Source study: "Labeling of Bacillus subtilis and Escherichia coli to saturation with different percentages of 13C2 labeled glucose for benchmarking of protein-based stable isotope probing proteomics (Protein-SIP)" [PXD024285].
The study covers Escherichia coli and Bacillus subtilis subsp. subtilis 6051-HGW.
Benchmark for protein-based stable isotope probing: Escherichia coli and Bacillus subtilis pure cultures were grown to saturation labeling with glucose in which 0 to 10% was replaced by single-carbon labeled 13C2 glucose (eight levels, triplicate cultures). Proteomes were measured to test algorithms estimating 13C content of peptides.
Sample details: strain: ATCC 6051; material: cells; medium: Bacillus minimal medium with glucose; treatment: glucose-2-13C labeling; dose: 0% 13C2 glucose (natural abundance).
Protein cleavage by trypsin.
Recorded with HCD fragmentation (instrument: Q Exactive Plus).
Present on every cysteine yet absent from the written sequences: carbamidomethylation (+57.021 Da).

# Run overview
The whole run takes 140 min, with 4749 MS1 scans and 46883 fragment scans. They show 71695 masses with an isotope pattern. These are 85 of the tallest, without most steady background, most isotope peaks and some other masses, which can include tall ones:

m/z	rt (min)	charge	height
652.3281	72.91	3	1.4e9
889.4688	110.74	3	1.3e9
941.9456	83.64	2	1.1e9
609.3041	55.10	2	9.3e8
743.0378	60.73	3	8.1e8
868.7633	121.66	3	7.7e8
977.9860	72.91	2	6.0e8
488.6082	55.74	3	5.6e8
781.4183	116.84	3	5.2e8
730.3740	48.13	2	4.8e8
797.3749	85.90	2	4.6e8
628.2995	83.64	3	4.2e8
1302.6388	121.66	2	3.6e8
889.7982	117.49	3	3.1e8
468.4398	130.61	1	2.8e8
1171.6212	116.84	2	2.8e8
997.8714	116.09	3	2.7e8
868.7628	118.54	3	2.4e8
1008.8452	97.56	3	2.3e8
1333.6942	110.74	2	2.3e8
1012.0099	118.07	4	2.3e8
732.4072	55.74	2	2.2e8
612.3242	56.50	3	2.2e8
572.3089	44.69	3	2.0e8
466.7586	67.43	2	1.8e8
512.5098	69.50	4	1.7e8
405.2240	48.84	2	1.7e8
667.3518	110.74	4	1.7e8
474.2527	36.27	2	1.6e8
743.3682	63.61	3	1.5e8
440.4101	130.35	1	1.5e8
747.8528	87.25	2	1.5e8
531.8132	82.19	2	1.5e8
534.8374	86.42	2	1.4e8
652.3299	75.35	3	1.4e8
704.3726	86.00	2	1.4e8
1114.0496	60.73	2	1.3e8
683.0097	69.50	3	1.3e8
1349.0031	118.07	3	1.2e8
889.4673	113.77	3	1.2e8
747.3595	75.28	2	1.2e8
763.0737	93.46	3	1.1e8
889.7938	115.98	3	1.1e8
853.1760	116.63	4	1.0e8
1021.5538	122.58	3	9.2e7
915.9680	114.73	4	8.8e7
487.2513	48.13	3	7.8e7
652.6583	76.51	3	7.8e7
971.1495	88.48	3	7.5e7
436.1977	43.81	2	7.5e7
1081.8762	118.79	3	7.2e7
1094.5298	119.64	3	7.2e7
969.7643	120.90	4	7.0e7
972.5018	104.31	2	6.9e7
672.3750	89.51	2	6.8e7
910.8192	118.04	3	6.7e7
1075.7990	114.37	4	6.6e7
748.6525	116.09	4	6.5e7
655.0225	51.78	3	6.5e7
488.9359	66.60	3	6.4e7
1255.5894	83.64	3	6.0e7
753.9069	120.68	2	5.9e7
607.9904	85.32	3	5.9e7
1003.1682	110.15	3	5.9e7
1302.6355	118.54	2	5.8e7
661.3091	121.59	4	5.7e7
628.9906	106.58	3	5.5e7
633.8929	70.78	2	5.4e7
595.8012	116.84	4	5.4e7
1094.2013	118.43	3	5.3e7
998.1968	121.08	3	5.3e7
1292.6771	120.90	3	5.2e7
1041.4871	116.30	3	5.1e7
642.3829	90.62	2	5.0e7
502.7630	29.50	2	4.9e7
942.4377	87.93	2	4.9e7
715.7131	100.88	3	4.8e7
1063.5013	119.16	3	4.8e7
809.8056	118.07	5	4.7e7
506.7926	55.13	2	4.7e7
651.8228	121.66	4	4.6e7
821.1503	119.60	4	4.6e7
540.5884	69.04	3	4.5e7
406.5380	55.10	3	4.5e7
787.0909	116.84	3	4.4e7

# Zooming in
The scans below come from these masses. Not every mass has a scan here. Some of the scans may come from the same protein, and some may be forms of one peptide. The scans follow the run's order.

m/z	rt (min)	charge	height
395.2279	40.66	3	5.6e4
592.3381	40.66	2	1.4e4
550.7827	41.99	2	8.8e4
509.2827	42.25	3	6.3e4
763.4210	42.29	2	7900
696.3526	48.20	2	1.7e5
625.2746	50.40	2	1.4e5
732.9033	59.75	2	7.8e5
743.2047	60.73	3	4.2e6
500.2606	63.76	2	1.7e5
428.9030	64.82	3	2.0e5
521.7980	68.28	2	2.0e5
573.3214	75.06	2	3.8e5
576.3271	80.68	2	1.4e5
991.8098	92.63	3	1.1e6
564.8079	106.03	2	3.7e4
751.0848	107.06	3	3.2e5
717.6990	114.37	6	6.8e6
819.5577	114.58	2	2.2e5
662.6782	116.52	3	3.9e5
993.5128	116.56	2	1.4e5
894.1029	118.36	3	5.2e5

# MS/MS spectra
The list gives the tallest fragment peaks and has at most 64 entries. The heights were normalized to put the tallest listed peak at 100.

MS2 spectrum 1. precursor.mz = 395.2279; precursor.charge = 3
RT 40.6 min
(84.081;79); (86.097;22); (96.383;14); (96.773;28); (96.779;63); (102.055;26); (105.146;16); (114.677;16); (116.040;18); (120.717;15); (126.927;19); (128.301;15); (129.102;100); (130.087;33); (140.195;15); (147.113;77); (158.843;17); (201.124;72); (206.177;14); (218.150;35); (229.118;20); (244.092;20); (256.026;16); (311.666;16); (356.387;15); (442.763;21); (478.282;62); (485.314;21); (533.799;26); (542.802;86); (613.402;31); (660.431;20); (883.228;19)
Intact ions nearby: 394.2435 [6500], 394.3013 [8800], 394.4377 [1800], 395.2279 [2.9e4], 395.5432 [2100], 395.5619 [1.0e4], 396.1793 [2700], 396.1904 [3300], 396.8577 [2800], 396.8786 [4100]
Peptide call: VEADGVKGPIAK
Conf.: 99%
Peak assignments: 84.081 -> Imm-K-17; 86.097 -> Imm-L/I; 102.055 -> Imm-E; 129.102 -> y_1-18; 130.087 -> y_1-17; 147.113 -> y_1; 201.124 -> a_2; 218.150 -> y_2; 229.118 -> b_2; 244.092 -> int(ADG); 442.763 -> y_9(2+); 478.282 -> y_10(2+); 533.799 -> y_11-18(2+); 542.802 -> y_11(2+); 613.402 -> y_6

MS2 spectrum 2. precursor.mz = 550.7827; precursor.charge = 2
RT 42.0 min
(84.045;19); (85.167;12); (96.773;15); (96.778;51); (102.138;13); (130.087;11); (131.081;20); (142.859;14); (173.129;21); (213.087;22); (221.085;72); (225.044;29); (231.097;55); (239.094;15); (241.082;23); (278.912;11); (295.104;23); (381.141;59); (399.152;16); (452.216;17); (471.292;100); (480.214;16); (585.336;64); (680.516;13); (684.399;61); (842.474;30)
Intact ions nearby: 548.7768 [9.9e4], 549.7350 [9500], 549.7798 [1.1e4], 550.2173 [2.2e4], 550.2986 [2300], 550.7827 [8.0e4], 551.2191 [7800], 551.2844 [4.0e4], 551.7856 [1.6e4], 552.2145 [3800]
Peptide call: EEGTVNPNLK
Conf.: 90%
Peak assignments: 84.045 -> Imm-E-18; 130.087 -> y_1-17; 231.097 -> a_2; 241.082 -> b_2-18; 399.152 -> b_4-18; 471.292 -> y_4; 585.336 -> y_5; 684.399 -> y_6; 842.474 -> y_8

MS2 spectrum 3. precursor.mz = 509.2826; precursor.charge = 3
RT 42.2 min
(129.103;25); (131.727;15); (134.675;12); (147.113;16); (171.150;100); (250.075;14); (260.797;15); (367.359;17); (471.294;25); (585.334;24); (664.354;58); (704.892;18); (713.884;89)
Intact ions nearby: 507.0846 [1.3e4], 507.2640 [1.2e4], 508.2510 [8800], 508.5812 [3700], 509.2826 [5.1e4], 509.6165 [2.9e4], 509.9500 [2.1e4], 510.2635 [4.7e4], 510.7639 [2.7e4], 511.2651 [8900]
Peptide call: VVAREEGTVNPNLK
Conf.: 90%
Peak assignments: 129.103 -> y_1-18; 147.113 -> y_1; 171.150 -> a_2; 471.294 -> y_4; 585.334 -> y_5; 664.354 -> y_12(2+); 704.892 -> y_13-18(2+); 713.884 -> y_13(2+)

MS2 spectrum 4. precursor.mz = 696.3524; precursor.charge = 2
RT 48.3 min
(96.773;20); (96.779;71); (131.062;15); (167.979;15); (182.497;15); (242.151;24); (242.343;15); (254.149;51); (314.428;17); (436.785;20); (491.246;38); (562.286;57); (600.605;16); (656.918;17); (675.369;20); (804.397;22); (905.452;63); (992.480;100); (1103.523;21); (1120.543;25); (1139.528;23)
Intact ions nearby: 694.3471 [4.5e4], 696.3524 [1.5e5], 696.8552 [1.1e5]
Peptide call: ASIQSTEIAGTGEK
Conf.: 99%
Peak assignments: 242.151 -> int(IQ); 254.149 -> b_3-18; 491.246 -> y_5; 562.286 -> y_6; 675.369 -> y_7; 804.397 -> y_8; 905.452 -> y_9; 992.480 -> y_10; 1103.523 -> y_11-17; 1120.543 -> y_11

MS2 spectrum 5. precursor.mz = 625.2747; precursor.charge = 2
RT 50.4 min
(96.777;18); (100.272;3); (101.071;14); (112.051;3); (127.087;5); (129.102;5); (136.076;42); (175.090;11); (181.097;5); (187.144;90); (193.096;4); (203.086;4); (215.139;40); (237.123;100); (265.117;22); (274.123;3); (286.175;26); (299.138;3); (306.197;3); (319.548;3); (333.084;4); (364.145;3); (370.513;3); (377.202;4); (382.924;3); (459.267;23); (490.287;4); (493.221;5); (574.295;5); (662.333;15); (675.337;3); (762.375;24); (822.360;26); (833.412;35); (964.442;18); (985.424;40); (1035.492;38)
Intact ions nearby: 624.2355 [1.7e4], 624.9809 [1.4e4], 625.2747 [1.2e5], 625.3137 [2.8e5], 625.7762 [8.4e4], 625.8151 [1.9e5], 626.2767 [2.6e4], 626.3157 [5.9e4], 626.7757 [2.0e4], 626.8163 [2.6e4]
Peptide call: TYYCGDITEK
Conf.: 99%
Peak assignments: 129.102 -> y_1-18; 136.076 -> Imm-Y; 237.123 -> a_2; 265.117 -> b_2; 333.084 -> int(CGD); 377.202 -> y_3; 490.287 -> y_4; 493.221 -> y_8(2+); 662.333 -> y_6; 822.360 -> y_7; 985.424 -> y_8
Probably mixed in: TIAMASTDGVQR, charge 2, m/z 625.31; its peaks: 215.139 -> b_2; 286.175 -> b_3; 459.267 -> y_4; 574.295 -> y_5; 675.337 -> y_6; 762.375 -> y_7; 833.412 -> y_8; 964.442 -> y_9; 1035.492 -> y_10

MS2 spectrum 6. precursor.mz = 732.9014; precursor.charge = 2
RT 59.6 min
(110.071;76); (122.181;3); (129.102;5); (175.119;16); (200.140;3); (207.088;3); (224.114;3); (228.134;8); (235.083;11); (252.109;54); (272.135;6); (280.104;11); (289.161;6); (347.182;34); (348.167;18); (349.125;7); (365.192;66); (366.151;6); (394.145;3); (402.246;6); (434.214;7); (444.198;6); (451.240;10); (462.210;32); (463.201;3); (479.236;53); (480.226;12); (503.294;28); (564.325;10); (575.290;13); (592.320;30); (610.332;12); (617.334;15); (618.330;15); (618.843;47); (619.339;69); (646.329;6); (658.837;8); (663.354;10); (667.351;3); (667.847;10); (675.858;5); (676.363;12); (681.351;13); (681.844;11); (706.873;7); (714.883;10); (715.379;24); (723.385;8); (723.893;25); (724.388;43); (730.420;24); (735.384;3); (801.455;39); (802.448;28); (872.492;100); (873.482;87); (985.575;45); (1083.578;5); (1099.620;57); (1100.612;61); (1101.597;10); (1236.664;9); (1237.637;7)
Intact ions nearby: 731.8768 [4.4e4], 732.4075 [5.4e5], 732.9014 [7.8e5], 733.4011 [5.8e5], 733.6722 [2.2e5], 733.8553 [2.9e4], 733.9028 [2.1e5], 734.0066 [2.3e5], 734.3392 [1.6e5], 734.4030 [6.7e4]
Peptide call: unknown
Part of the spectrum fits: INHNIAALNTLNR, charge 2, m/z 732.41; its peaks: 175.119 -> y_1; 228.134 -> b_2; 289.161 -> y_2; 365.192 -> b_3; 402.246 -> y_3; 479.236 -> b_4; 503.294 -> y_4; 592.320 -> b_5; 617.334 -> y_5; 663.354 -> b_6; 730.420 -> y_6; 801.455 -> y_7; 872.492 -> y_8; 985.575 -> y_9; 1099.620 -> y_10

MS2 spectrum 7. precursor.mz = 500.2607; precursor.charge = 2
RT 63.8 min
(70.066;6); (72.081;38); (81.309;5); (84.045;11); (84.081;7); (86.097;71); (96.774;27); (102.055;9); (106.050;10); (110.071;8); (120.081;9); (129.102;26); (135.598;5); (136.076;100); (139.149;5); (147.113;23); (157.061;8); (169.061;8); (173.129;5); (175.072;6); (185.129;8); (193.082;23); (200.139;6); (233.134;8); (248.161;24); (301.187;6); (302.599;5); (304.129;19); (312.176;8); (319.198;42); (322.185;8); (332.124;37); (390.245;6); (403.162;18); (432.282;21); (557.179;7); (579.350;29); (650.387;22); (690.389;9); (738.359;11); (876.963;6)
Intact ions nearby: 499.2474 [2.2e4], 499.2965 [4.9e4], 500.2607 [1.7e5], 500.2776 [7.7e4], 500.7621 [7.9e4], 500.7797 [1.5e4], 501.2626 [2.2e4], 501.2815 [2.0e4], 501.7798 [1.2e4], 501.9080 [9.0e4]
Peptide call: EGYAFIATK
Conf.: 99%
Peak assignments: 84.045 -> Imm-E-18; 84.081 -> Imm-K-17; 86.097 -> Imm-L/I; 102.055 -> a_1; 120.081 -> Imm-F; 129.102 -> y_1-18; 136.076 -> Imm-Y; 147.113 -> y_1; 169.061 -> b_2-18; 185.129 -> int(IA); 248.161 -> y_2; 301.187 -> y_3-18; 319.198 -> y_3; 332.124 -> b_3-18; 403.162 -> b_4-18; 432.282 -> y_4; 579.350 -> y_5; 650.387 -> y_6

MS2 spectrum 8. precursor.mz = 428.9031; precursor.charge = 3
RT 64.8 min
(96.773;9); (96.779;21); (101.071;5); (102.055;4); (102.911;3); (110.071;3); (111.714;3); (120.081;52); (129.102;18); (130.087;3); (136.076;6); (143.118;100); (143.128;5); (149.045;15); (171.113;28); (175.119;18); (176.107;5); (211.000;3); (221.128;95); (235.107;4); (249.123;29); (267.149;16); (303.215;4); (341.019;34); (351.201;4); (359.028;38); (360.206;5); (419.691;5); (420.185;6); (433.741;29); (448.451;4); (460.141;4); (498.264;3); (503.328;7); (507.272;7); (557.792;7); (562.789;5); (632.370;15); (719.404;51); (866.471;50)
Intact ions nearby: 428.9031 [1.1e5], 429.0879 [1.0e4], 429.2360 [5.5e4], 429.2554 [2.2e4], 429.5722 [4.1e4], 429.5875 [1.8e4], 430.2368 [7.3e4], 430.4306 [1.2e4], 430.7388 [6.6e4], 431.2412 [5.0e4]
Peptide call: AVTFFSESLKR
Conf.: 99%
Peak assignments: 102.055 -> Imm-E; 120.081 -> Imm-F; 143.118 -> a_2; 171.113 -> b_2; 175.119 -> y_1; 221.128 -> int(TF-28); 235.107 -> int(FS); 249.123 -> int(TF); 303.215 -> y_2; 351.201 -> y_6-18(2+); 360.206 -> y_6(2+); 433.741 -> y_7(2+); 498.264 -> y_8-18(2+); 503.328 -> y_4; 507.272 -> y_8(2+); 557.792 -> y_9(2+); 632.370 -> y_5; 719.404 -> y_6; 866.471 -> y_7

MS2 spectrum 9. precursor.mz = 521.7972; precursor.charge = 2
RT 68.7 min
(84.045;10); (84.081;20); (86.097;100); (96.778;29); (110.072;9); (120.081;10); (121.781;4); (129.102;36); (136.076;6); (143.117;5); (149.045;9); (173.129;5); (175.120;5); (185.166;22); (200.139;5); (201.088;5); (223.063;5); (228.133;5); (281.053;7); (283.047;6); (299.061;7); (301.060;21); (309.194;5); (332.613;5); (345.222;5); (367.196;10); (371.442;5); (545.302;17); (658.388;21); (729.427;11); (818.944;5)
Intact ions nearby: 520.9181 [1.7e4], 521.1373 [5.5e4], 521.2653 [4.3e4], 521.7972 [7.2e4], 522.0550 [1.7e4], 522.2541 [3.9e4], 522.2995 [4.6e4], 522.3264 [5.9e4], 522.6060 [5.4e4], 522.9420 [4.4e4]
Peptide call: EALAIAEGIR
Conf.: 99%
Peak assignments: 84.045 -> Imm-E-18; 86.097 -> Imm-L/I; 175.120 -> y_1; 201.088 -> b_2; 345.222 -> y_3; 367.196 -> b_4-18; 545.302 -> y_5; 658.388 -> y_6; 729.427 -> y_7

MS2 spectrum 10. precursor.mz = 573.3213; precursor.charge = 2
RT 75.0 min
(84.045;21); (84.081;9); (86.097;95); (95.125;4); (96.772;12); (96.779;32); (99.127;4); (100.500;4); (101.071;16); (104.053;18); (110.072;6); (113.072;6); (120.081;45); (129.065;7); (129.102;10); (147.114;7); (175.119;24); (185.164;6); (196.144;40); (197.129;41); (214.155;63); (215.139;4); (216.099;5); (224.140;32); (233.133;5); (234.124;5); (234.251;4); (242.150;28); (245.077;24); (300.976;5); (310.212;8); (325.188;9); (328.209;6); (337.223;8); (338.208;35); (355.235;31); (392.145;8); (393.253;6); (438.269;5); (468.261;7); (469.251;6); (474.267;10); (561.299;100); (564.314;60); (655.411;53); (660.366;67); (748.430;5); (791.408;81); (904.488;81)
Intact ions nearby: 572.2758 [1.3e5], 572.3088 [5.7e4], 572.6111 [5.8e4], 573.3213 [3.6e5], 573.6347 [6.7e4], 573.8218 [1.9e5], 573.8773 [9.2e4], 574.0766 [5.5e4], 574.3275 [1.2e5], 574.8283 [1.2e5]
Peptide call: QLLMVSGIER
Conf.: 99%
Peak assignments: 84.045 -> Imm-E-18; 86.097 -> Imm-L/I; 101.071 -> a_1; 104.053 -> Imm-M; 175.119 -> y_1; 214.155 -> a_2; 224.140 -> b_2-18; 242.150 -> b_2; 337.223 -> b_3-18; 338.208 -> b_3-17; 355.235 -> b_3; 468.261 -> b_4-18; 469.251 -> b_4-17; 474.267 -> y_4; 561.299 -> y_5; 564.314 -> prec-18(2+); 660.366 -> y_6; 791.408 -> y_7; 904.488 -> y_8

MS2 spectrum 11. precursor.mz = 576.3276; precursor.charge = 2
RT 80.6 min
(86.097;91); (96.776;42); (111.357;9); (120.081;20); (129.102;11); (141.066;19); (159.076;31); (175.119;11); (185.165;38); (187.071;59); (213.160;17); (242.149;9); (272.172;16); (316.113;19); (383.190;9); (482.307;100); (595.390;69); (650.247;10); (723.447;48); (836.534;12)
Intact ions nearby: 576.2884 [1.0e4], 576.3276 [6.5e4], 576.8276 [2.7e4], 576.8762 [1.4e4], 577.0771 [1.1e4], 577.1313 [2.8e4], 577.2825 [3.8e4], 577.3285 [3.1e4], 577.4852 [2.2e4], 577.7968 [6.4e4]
Peptide call: GEELQLPLPR
Conf.: 90%
Peak assignments: 86.097 -> Imm-L/I; 159.076 -> a_2; 175.119 -> y_1; 187.071 -> b_2; 242.149 -> int(LQ); 272.172 -> y_2; 316.113 -> b_3; 482.307 -> y_4; 595.390 -> y_5; 723.447 -> y_6; 836.534 -> y_7

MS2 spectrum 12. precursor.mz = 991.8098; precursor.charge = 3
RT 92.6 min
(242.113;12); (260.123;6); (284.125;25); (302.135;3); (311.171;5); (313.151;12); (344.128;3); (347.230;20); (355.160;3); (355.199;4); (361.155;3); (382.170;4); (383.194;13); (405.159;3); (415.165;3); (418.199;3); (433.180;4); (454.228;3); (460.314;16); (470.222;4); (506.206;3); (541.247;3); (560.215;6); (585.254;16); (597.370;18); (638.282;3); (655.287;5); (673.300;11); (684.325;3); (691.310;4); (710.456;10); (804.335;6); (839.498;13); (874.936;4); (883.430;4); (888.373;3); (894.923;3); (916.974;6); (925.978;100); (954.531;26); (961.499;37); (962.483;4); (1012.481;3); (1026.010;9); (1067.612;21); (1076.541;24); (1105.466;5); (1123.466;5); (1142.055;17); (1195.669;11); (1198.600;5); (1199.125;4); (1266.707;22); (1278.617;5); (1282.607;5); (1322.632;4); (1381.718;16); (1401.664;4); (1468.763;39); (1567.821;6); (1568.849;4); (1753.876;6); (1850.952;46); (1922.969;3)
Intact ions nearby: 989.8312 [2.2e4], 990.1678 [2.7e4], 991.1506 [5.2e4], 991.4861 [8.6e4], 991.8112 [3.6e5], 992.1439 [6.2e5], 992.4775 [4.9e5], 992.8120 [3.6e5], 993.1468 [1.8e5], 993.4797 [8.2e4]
Peptide call: TASASCLMTEAPGEVSDAQLDELHLSIK
Conf.: 99%
Peak assignments: 242.113 -> b_3-18; 260.123 -> b_3; 284.125 -> int(PGE); 302.135 -> int(TEA); 313.151 -> b_4-18; 347.230 -> y_3; 355.160 -> int(EAPG); 361.155 -> int(SCL); 383.194 -> int(PGEV); 405.159 -> int(CLM); 418.199 -> b_5; 460.314 -> y_4; 470.222 -> int(PGEVS); 506.206 -> int(CLMT); 560.215 -> b_6-18; 585.254 -> int(PGEVSD); 597.370 -> y_5; 673.300 -> b_7-18; 691.310 -> b_7; 710.456 -> y_6; 804.335 -> b_8-18; 839.498 -> y_7; 916.974 -> y_17-18(2+); 925.978 -> y_17(2+); 954.531 -> y_8; 961.499 -> y_18(2+); 1026.010 -> y_19(2+); 1067.612 -> y_9; 1076.541 -> y_20(2+); 1105.466 -> b_11-18; 1123.466 -> b_11; 1142.055 -> y_21(2+); 1195.669 -> y_10; 1198.600 -> y_22(2+); 1266.707 -> y_11; 1278.617 -> y_23(2+); 1381.718 -> y_12; 1468.763 -> y_13; 1567.821 -> y_14; 1753.876 -> y_16; 1850.952 -> y_17

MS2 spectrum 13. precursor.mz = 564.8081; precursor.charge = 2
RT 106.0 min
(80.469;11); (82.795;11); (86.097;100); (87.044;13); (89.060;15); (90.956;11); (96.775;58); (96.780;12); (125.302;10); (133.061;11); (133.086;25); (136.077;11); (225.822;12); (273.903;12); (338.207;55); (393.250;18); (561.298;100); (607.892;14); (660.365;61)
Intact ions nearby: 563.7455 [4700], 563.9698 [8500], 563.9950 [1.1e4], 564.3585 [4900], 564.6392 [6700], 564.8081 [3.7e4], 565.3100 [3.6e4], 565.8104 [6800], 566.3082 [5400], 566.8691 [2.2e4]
Relative to scan 10, the neutral mass is about 17.03 Da lighter. Recurring here: scan 10's y_5 and y_6. Moved by the same mass: scan 10's b_3 to 338.207.
Peptide call: (-17.03)-QLLMVSGIER
Conf.: 90%
Peak assignments: 86.097 -> Imm-L/I; 338.207 -> b_3; 561.298 -> y_5; 660.365 -> y_6

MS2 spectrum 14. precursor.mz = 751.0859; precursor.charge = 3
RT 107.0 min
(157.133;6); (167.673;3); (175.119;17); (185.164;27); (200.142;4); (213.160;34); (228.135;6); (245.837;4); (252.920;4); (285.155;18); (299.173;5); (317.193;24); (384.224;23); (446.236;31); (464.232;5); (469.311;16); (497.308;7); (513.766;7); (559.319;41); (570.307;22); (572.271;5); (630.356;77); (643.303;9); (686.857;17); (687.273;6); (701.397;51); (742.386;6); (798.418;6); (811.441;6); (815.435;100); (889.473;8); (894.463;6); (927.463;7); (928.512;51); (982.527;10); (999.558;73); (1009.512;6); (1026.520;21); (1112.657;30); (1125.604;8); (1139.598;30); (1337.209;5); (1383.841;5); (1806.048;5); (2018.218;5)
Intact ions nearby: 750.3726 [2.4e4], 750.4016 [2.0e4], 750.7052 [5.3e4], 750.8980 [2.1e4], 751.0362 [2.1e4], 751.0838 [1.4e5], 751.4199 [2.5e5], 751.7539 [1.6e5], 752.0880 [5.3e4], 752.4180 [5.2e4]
Peptide call: VINGIADQTNLLALNAAIEAAR
Conf.: 99%
Peak assignments: 175.119 -> y_1; 185.164 -> a_2; 213.160 -> b_2; 228.135 -> int(IN); 285.155 -> int(ING); 299.173 -> int(ALN); 317.193 -> y_3; 384.224 -> b_4; 446.236 -> y_4; 469.311 -> a_5; 497.308 -> b_5; 559.319 -> y_5; 630.356 -> y_6; 701.397 -> y_7; 798.418 -> y_8-17; 815.435 -> y_8; 894.463 -> b_9-18; 928.512 -> y_9; 982.527 -> y_10-17; 999.558 -> y_10; 1026.520 -> b_10; 1139.598 -> b_11

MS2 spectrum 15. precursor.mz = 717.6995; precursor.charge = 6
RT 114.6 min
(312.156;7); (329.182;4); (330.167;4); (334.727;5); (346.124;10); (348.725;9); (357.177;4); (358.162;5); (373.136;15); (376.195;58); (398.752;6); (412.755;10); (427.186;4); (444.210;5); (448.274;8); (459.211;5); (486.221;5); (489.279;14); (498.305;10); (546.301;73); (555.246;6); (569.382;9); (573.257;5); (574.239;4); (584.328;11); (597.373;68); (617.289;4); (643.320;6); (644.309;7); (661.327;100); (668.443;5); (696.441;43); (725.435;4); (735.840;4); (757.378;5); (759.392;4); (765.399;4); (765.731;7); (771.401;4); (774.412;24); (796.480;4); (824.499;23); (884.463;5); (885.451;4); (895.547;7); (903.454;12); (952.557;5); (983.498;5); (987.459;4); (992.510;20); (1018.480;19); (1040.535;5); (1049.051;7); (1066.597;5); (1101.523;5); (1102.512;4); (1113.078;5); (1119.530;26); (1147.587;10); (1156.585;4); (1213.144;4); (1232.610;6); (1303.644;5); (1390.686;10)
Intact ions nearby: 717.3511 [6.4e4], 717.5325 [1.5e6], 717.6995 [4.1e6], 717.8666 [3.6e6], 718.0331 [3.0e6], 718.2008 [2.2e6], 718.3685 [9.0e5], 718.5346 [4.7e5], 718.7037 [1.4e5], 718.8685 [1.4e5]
Peptide call: no confident match

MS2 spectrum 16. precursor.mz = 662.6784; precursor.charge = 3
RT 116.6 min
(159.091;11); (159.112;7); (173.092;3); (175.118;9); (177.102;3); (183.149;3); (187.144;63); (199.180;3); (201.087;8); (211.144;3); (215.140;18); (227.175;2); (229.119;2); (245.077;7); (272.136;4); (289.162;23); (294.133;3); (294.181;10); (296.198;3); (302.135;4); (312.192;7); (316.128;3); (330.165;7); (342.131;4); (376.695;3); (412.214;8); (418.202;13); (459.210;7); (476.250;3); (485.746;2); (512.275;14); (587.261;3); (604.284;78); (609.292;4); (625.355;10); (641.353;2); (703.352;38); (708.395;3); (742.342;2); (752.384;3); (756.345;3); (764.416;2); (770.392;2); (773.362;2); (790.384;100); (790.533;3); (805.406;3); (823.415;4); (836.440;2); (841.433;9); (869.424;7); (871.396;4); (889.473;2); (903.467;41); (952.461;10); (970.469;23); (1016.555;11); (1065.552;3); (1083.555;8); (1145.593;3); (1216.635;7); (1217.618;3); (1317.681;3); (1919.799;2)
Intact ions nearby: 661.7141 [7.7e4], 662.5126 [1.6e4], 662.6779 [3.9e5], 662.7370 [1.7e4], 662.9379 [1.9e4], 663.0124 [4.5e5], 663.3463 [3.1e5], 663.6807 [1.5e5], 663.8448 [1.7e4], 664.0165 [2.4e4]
Peptide call: TIDEPLTAEIISVWENR
Conf.: 99%
Peak assignments: 159.091 -> Imm-W; 173.092 -> int(TA); 175.118 -> y_1; 183.149 -> int(PL-28); 187.144 -> a_2; 199.180 -> int(II-28); 201.087 -> int(AE); 211.144 -> int(PL); 215.140 -> b_2; 227.175 -> int(II); 229.119 -> int(ID); 245.077 -> int(DE); 272.136 -> y_2-17; 289.162 -> y_2; 294.133 -> y_4-17(2+); 294.181 -> int(PLT-18); 302.135 -> int(TAE); 312.192 -> int(PLT); 316.128 -> int(WE); 330.165 -> b_3; 342.131 -> int(DEP); 418.202 -> y_3; 459.210 -> b_4; 512.275 -> int(PLTAE); 587.261 -> y_4-17; 604.284 -> y_4; 625.355 -> int(PLTAEI); 703.352 -> y_5; 752.384 -> b_7-18; 764.416 -> y_13(2+); 770.392 -> b_7; 773.362 -> y_6-17; 790.384 -> y_6; 823.415 -> b_8-18; 841.433 -> b_8; 903.467 -> y_7; 952.461 -> b_9-18; 970.469 -> b_9; 1016.555 -> y_8; 1065.552 -> b_10-18; 1083.555 -> b_10; 1145.593 -> y_9; 1216.635 -> y_10; 1317.681 -> y_11

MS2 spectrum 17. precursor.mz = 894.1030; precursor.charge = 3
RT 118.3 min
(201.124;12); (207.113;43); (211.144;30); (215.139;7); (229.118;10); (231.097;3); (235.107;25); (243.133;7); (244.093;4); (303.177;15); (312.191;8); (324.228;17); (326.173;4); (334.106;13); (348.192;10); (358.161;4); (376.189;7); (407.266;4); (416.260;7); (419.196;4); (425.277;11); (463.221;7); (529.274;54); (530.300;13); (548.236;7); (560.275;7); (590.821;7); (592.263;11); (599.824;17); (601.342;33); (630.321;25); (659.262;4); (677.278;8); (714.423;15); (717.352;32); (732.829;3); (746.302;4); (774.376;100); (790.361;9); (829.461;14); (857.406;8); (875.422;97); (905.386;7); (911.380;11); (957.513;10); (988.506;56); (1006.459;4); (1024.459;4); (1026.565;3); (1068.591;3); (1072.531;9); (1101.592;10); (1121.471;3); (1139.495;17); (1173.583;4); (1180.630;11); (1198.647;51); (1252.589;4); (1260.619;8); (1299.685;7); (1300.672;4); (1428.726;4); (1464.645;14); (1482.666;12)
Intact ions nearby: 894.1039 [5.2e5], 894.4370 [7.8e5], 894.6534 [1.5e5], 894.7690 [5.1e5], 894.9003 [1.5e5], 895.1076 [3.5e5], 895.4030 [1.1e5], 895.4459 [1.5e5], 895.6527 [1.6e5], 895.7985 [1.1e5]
Peptide call: SFLDEN(+0.98)GFLDIETPILTGSTPEGAR
Conf.: 95%
Peak assignments: 201.124 -> int(LD-28); 207.113 -> a_2; 211.144 -> int(PI); 215.139 -> int(LT); 229.118 -> int(LD); 231.097 -> int(ET); 235.107 -> b_2; 243.133 -> int(IE); 303.177 -> y_3; 312.191 -> int(TPI); 324.228 -> int(PIL); 348.192 -> b_3; 358.161 -> int(LDE); 376.189 -> int(FLD); 425.277 -> int(TPIL); 463.221 -> b_4; 529.274 -> y_5; 590.821 -> y_12-18(2+); 592.263 -> b_5; 599.824 -> y_12(2+); 630.321 -> y_6; 717.352 -> y_7; 746.302 -> b_7-18; 774.376 -> y_8; 857.406 -> y_9-18; 875.422 -> y_9; 911.380 -> b_8; 988.506 -> y_10; 1006.459 -> b_9-18; 1024.459 -> b_9; 1101.592 -> y_11; 1121.471 -> b_10-18; 1139.495 -> b_10; 1180.630 -> y_12-18; 1198.647 -> y_12; 1299.685 -> y_13; 1428.726 -> y_14; 1464.645 -> b_13-18; 1482.666 -> b_13

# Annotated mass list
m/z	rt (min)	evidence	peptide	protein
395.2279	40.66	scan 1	VEADGVKGPIAK	aspS
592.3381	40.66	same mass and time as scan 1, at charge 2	VEADGVKGPIAK	aspS
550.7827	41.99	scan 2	EEGTVNPNLK	aspS
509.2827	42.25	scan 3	VVAREEGTVNPNLK	aspS
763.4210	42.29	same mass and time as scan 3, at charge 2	VVAREEGTVNPNLK	aspS
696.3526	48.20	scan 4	ASIQSTEIAGTGEK	mcpB
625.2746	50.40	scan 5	TYYCGDITEK	aspS
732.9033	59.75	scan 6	unknown	-
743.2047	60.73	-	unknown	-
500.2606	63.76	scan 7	EGYAFIATK	mcpB
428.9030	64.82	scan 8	AVTFFSESLKR	mcpB
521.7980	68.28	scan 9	EALAIAEGIR	aspS
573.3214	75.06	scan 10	QLLMVSGIER	aspS
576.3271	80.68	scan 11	GEELQLPLPR	aspS
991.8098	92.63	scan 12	TASASCLMTEAPGEVSDAQLDELHLSIK	aspS
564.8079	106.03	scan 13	(-17.03)-QLLMVSGIER	aspS
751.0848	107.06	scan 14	VINGIADQTNLLALNAAIEAAR	mcpB (or a close relative)
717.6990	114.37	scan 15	unknown	-
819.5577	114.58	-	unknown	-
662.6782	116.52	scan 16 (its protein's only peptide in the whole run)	TIDEPLTAEIISVWENR	ydbC (rests on one peptide)
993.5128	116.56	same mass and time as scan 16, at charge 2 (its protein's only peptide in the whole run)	TIDEPLTAEIISVWENR	ydbC (rests on one peptide)
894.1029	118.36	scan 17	SFLDEN(+0.98)GFLDIETPILTGSTPEGAR	aspS

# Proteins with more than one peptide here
- Scans 1, 2, 3, 5, 9, 10, 11, 12, 13 and 17: 9 peptides of Aspartate--tRNA(Asp/Asn) ligase (aspS, O32038). These scans cover residues 5-14, 58-67, 78-91, 156-180, 205-214, 267-276, 361-372 and 560-587 of its 592 residues.
- Scans 4, 7, 8 and 14: 4 peptides of Methyl-accepting chemotaxis protein McpB (mcpB, P39215). These scans cover residues 73-83, 201-209, 431-444 and 483-504 of its 662 residues. 1 of the peptides could also come from a close relative.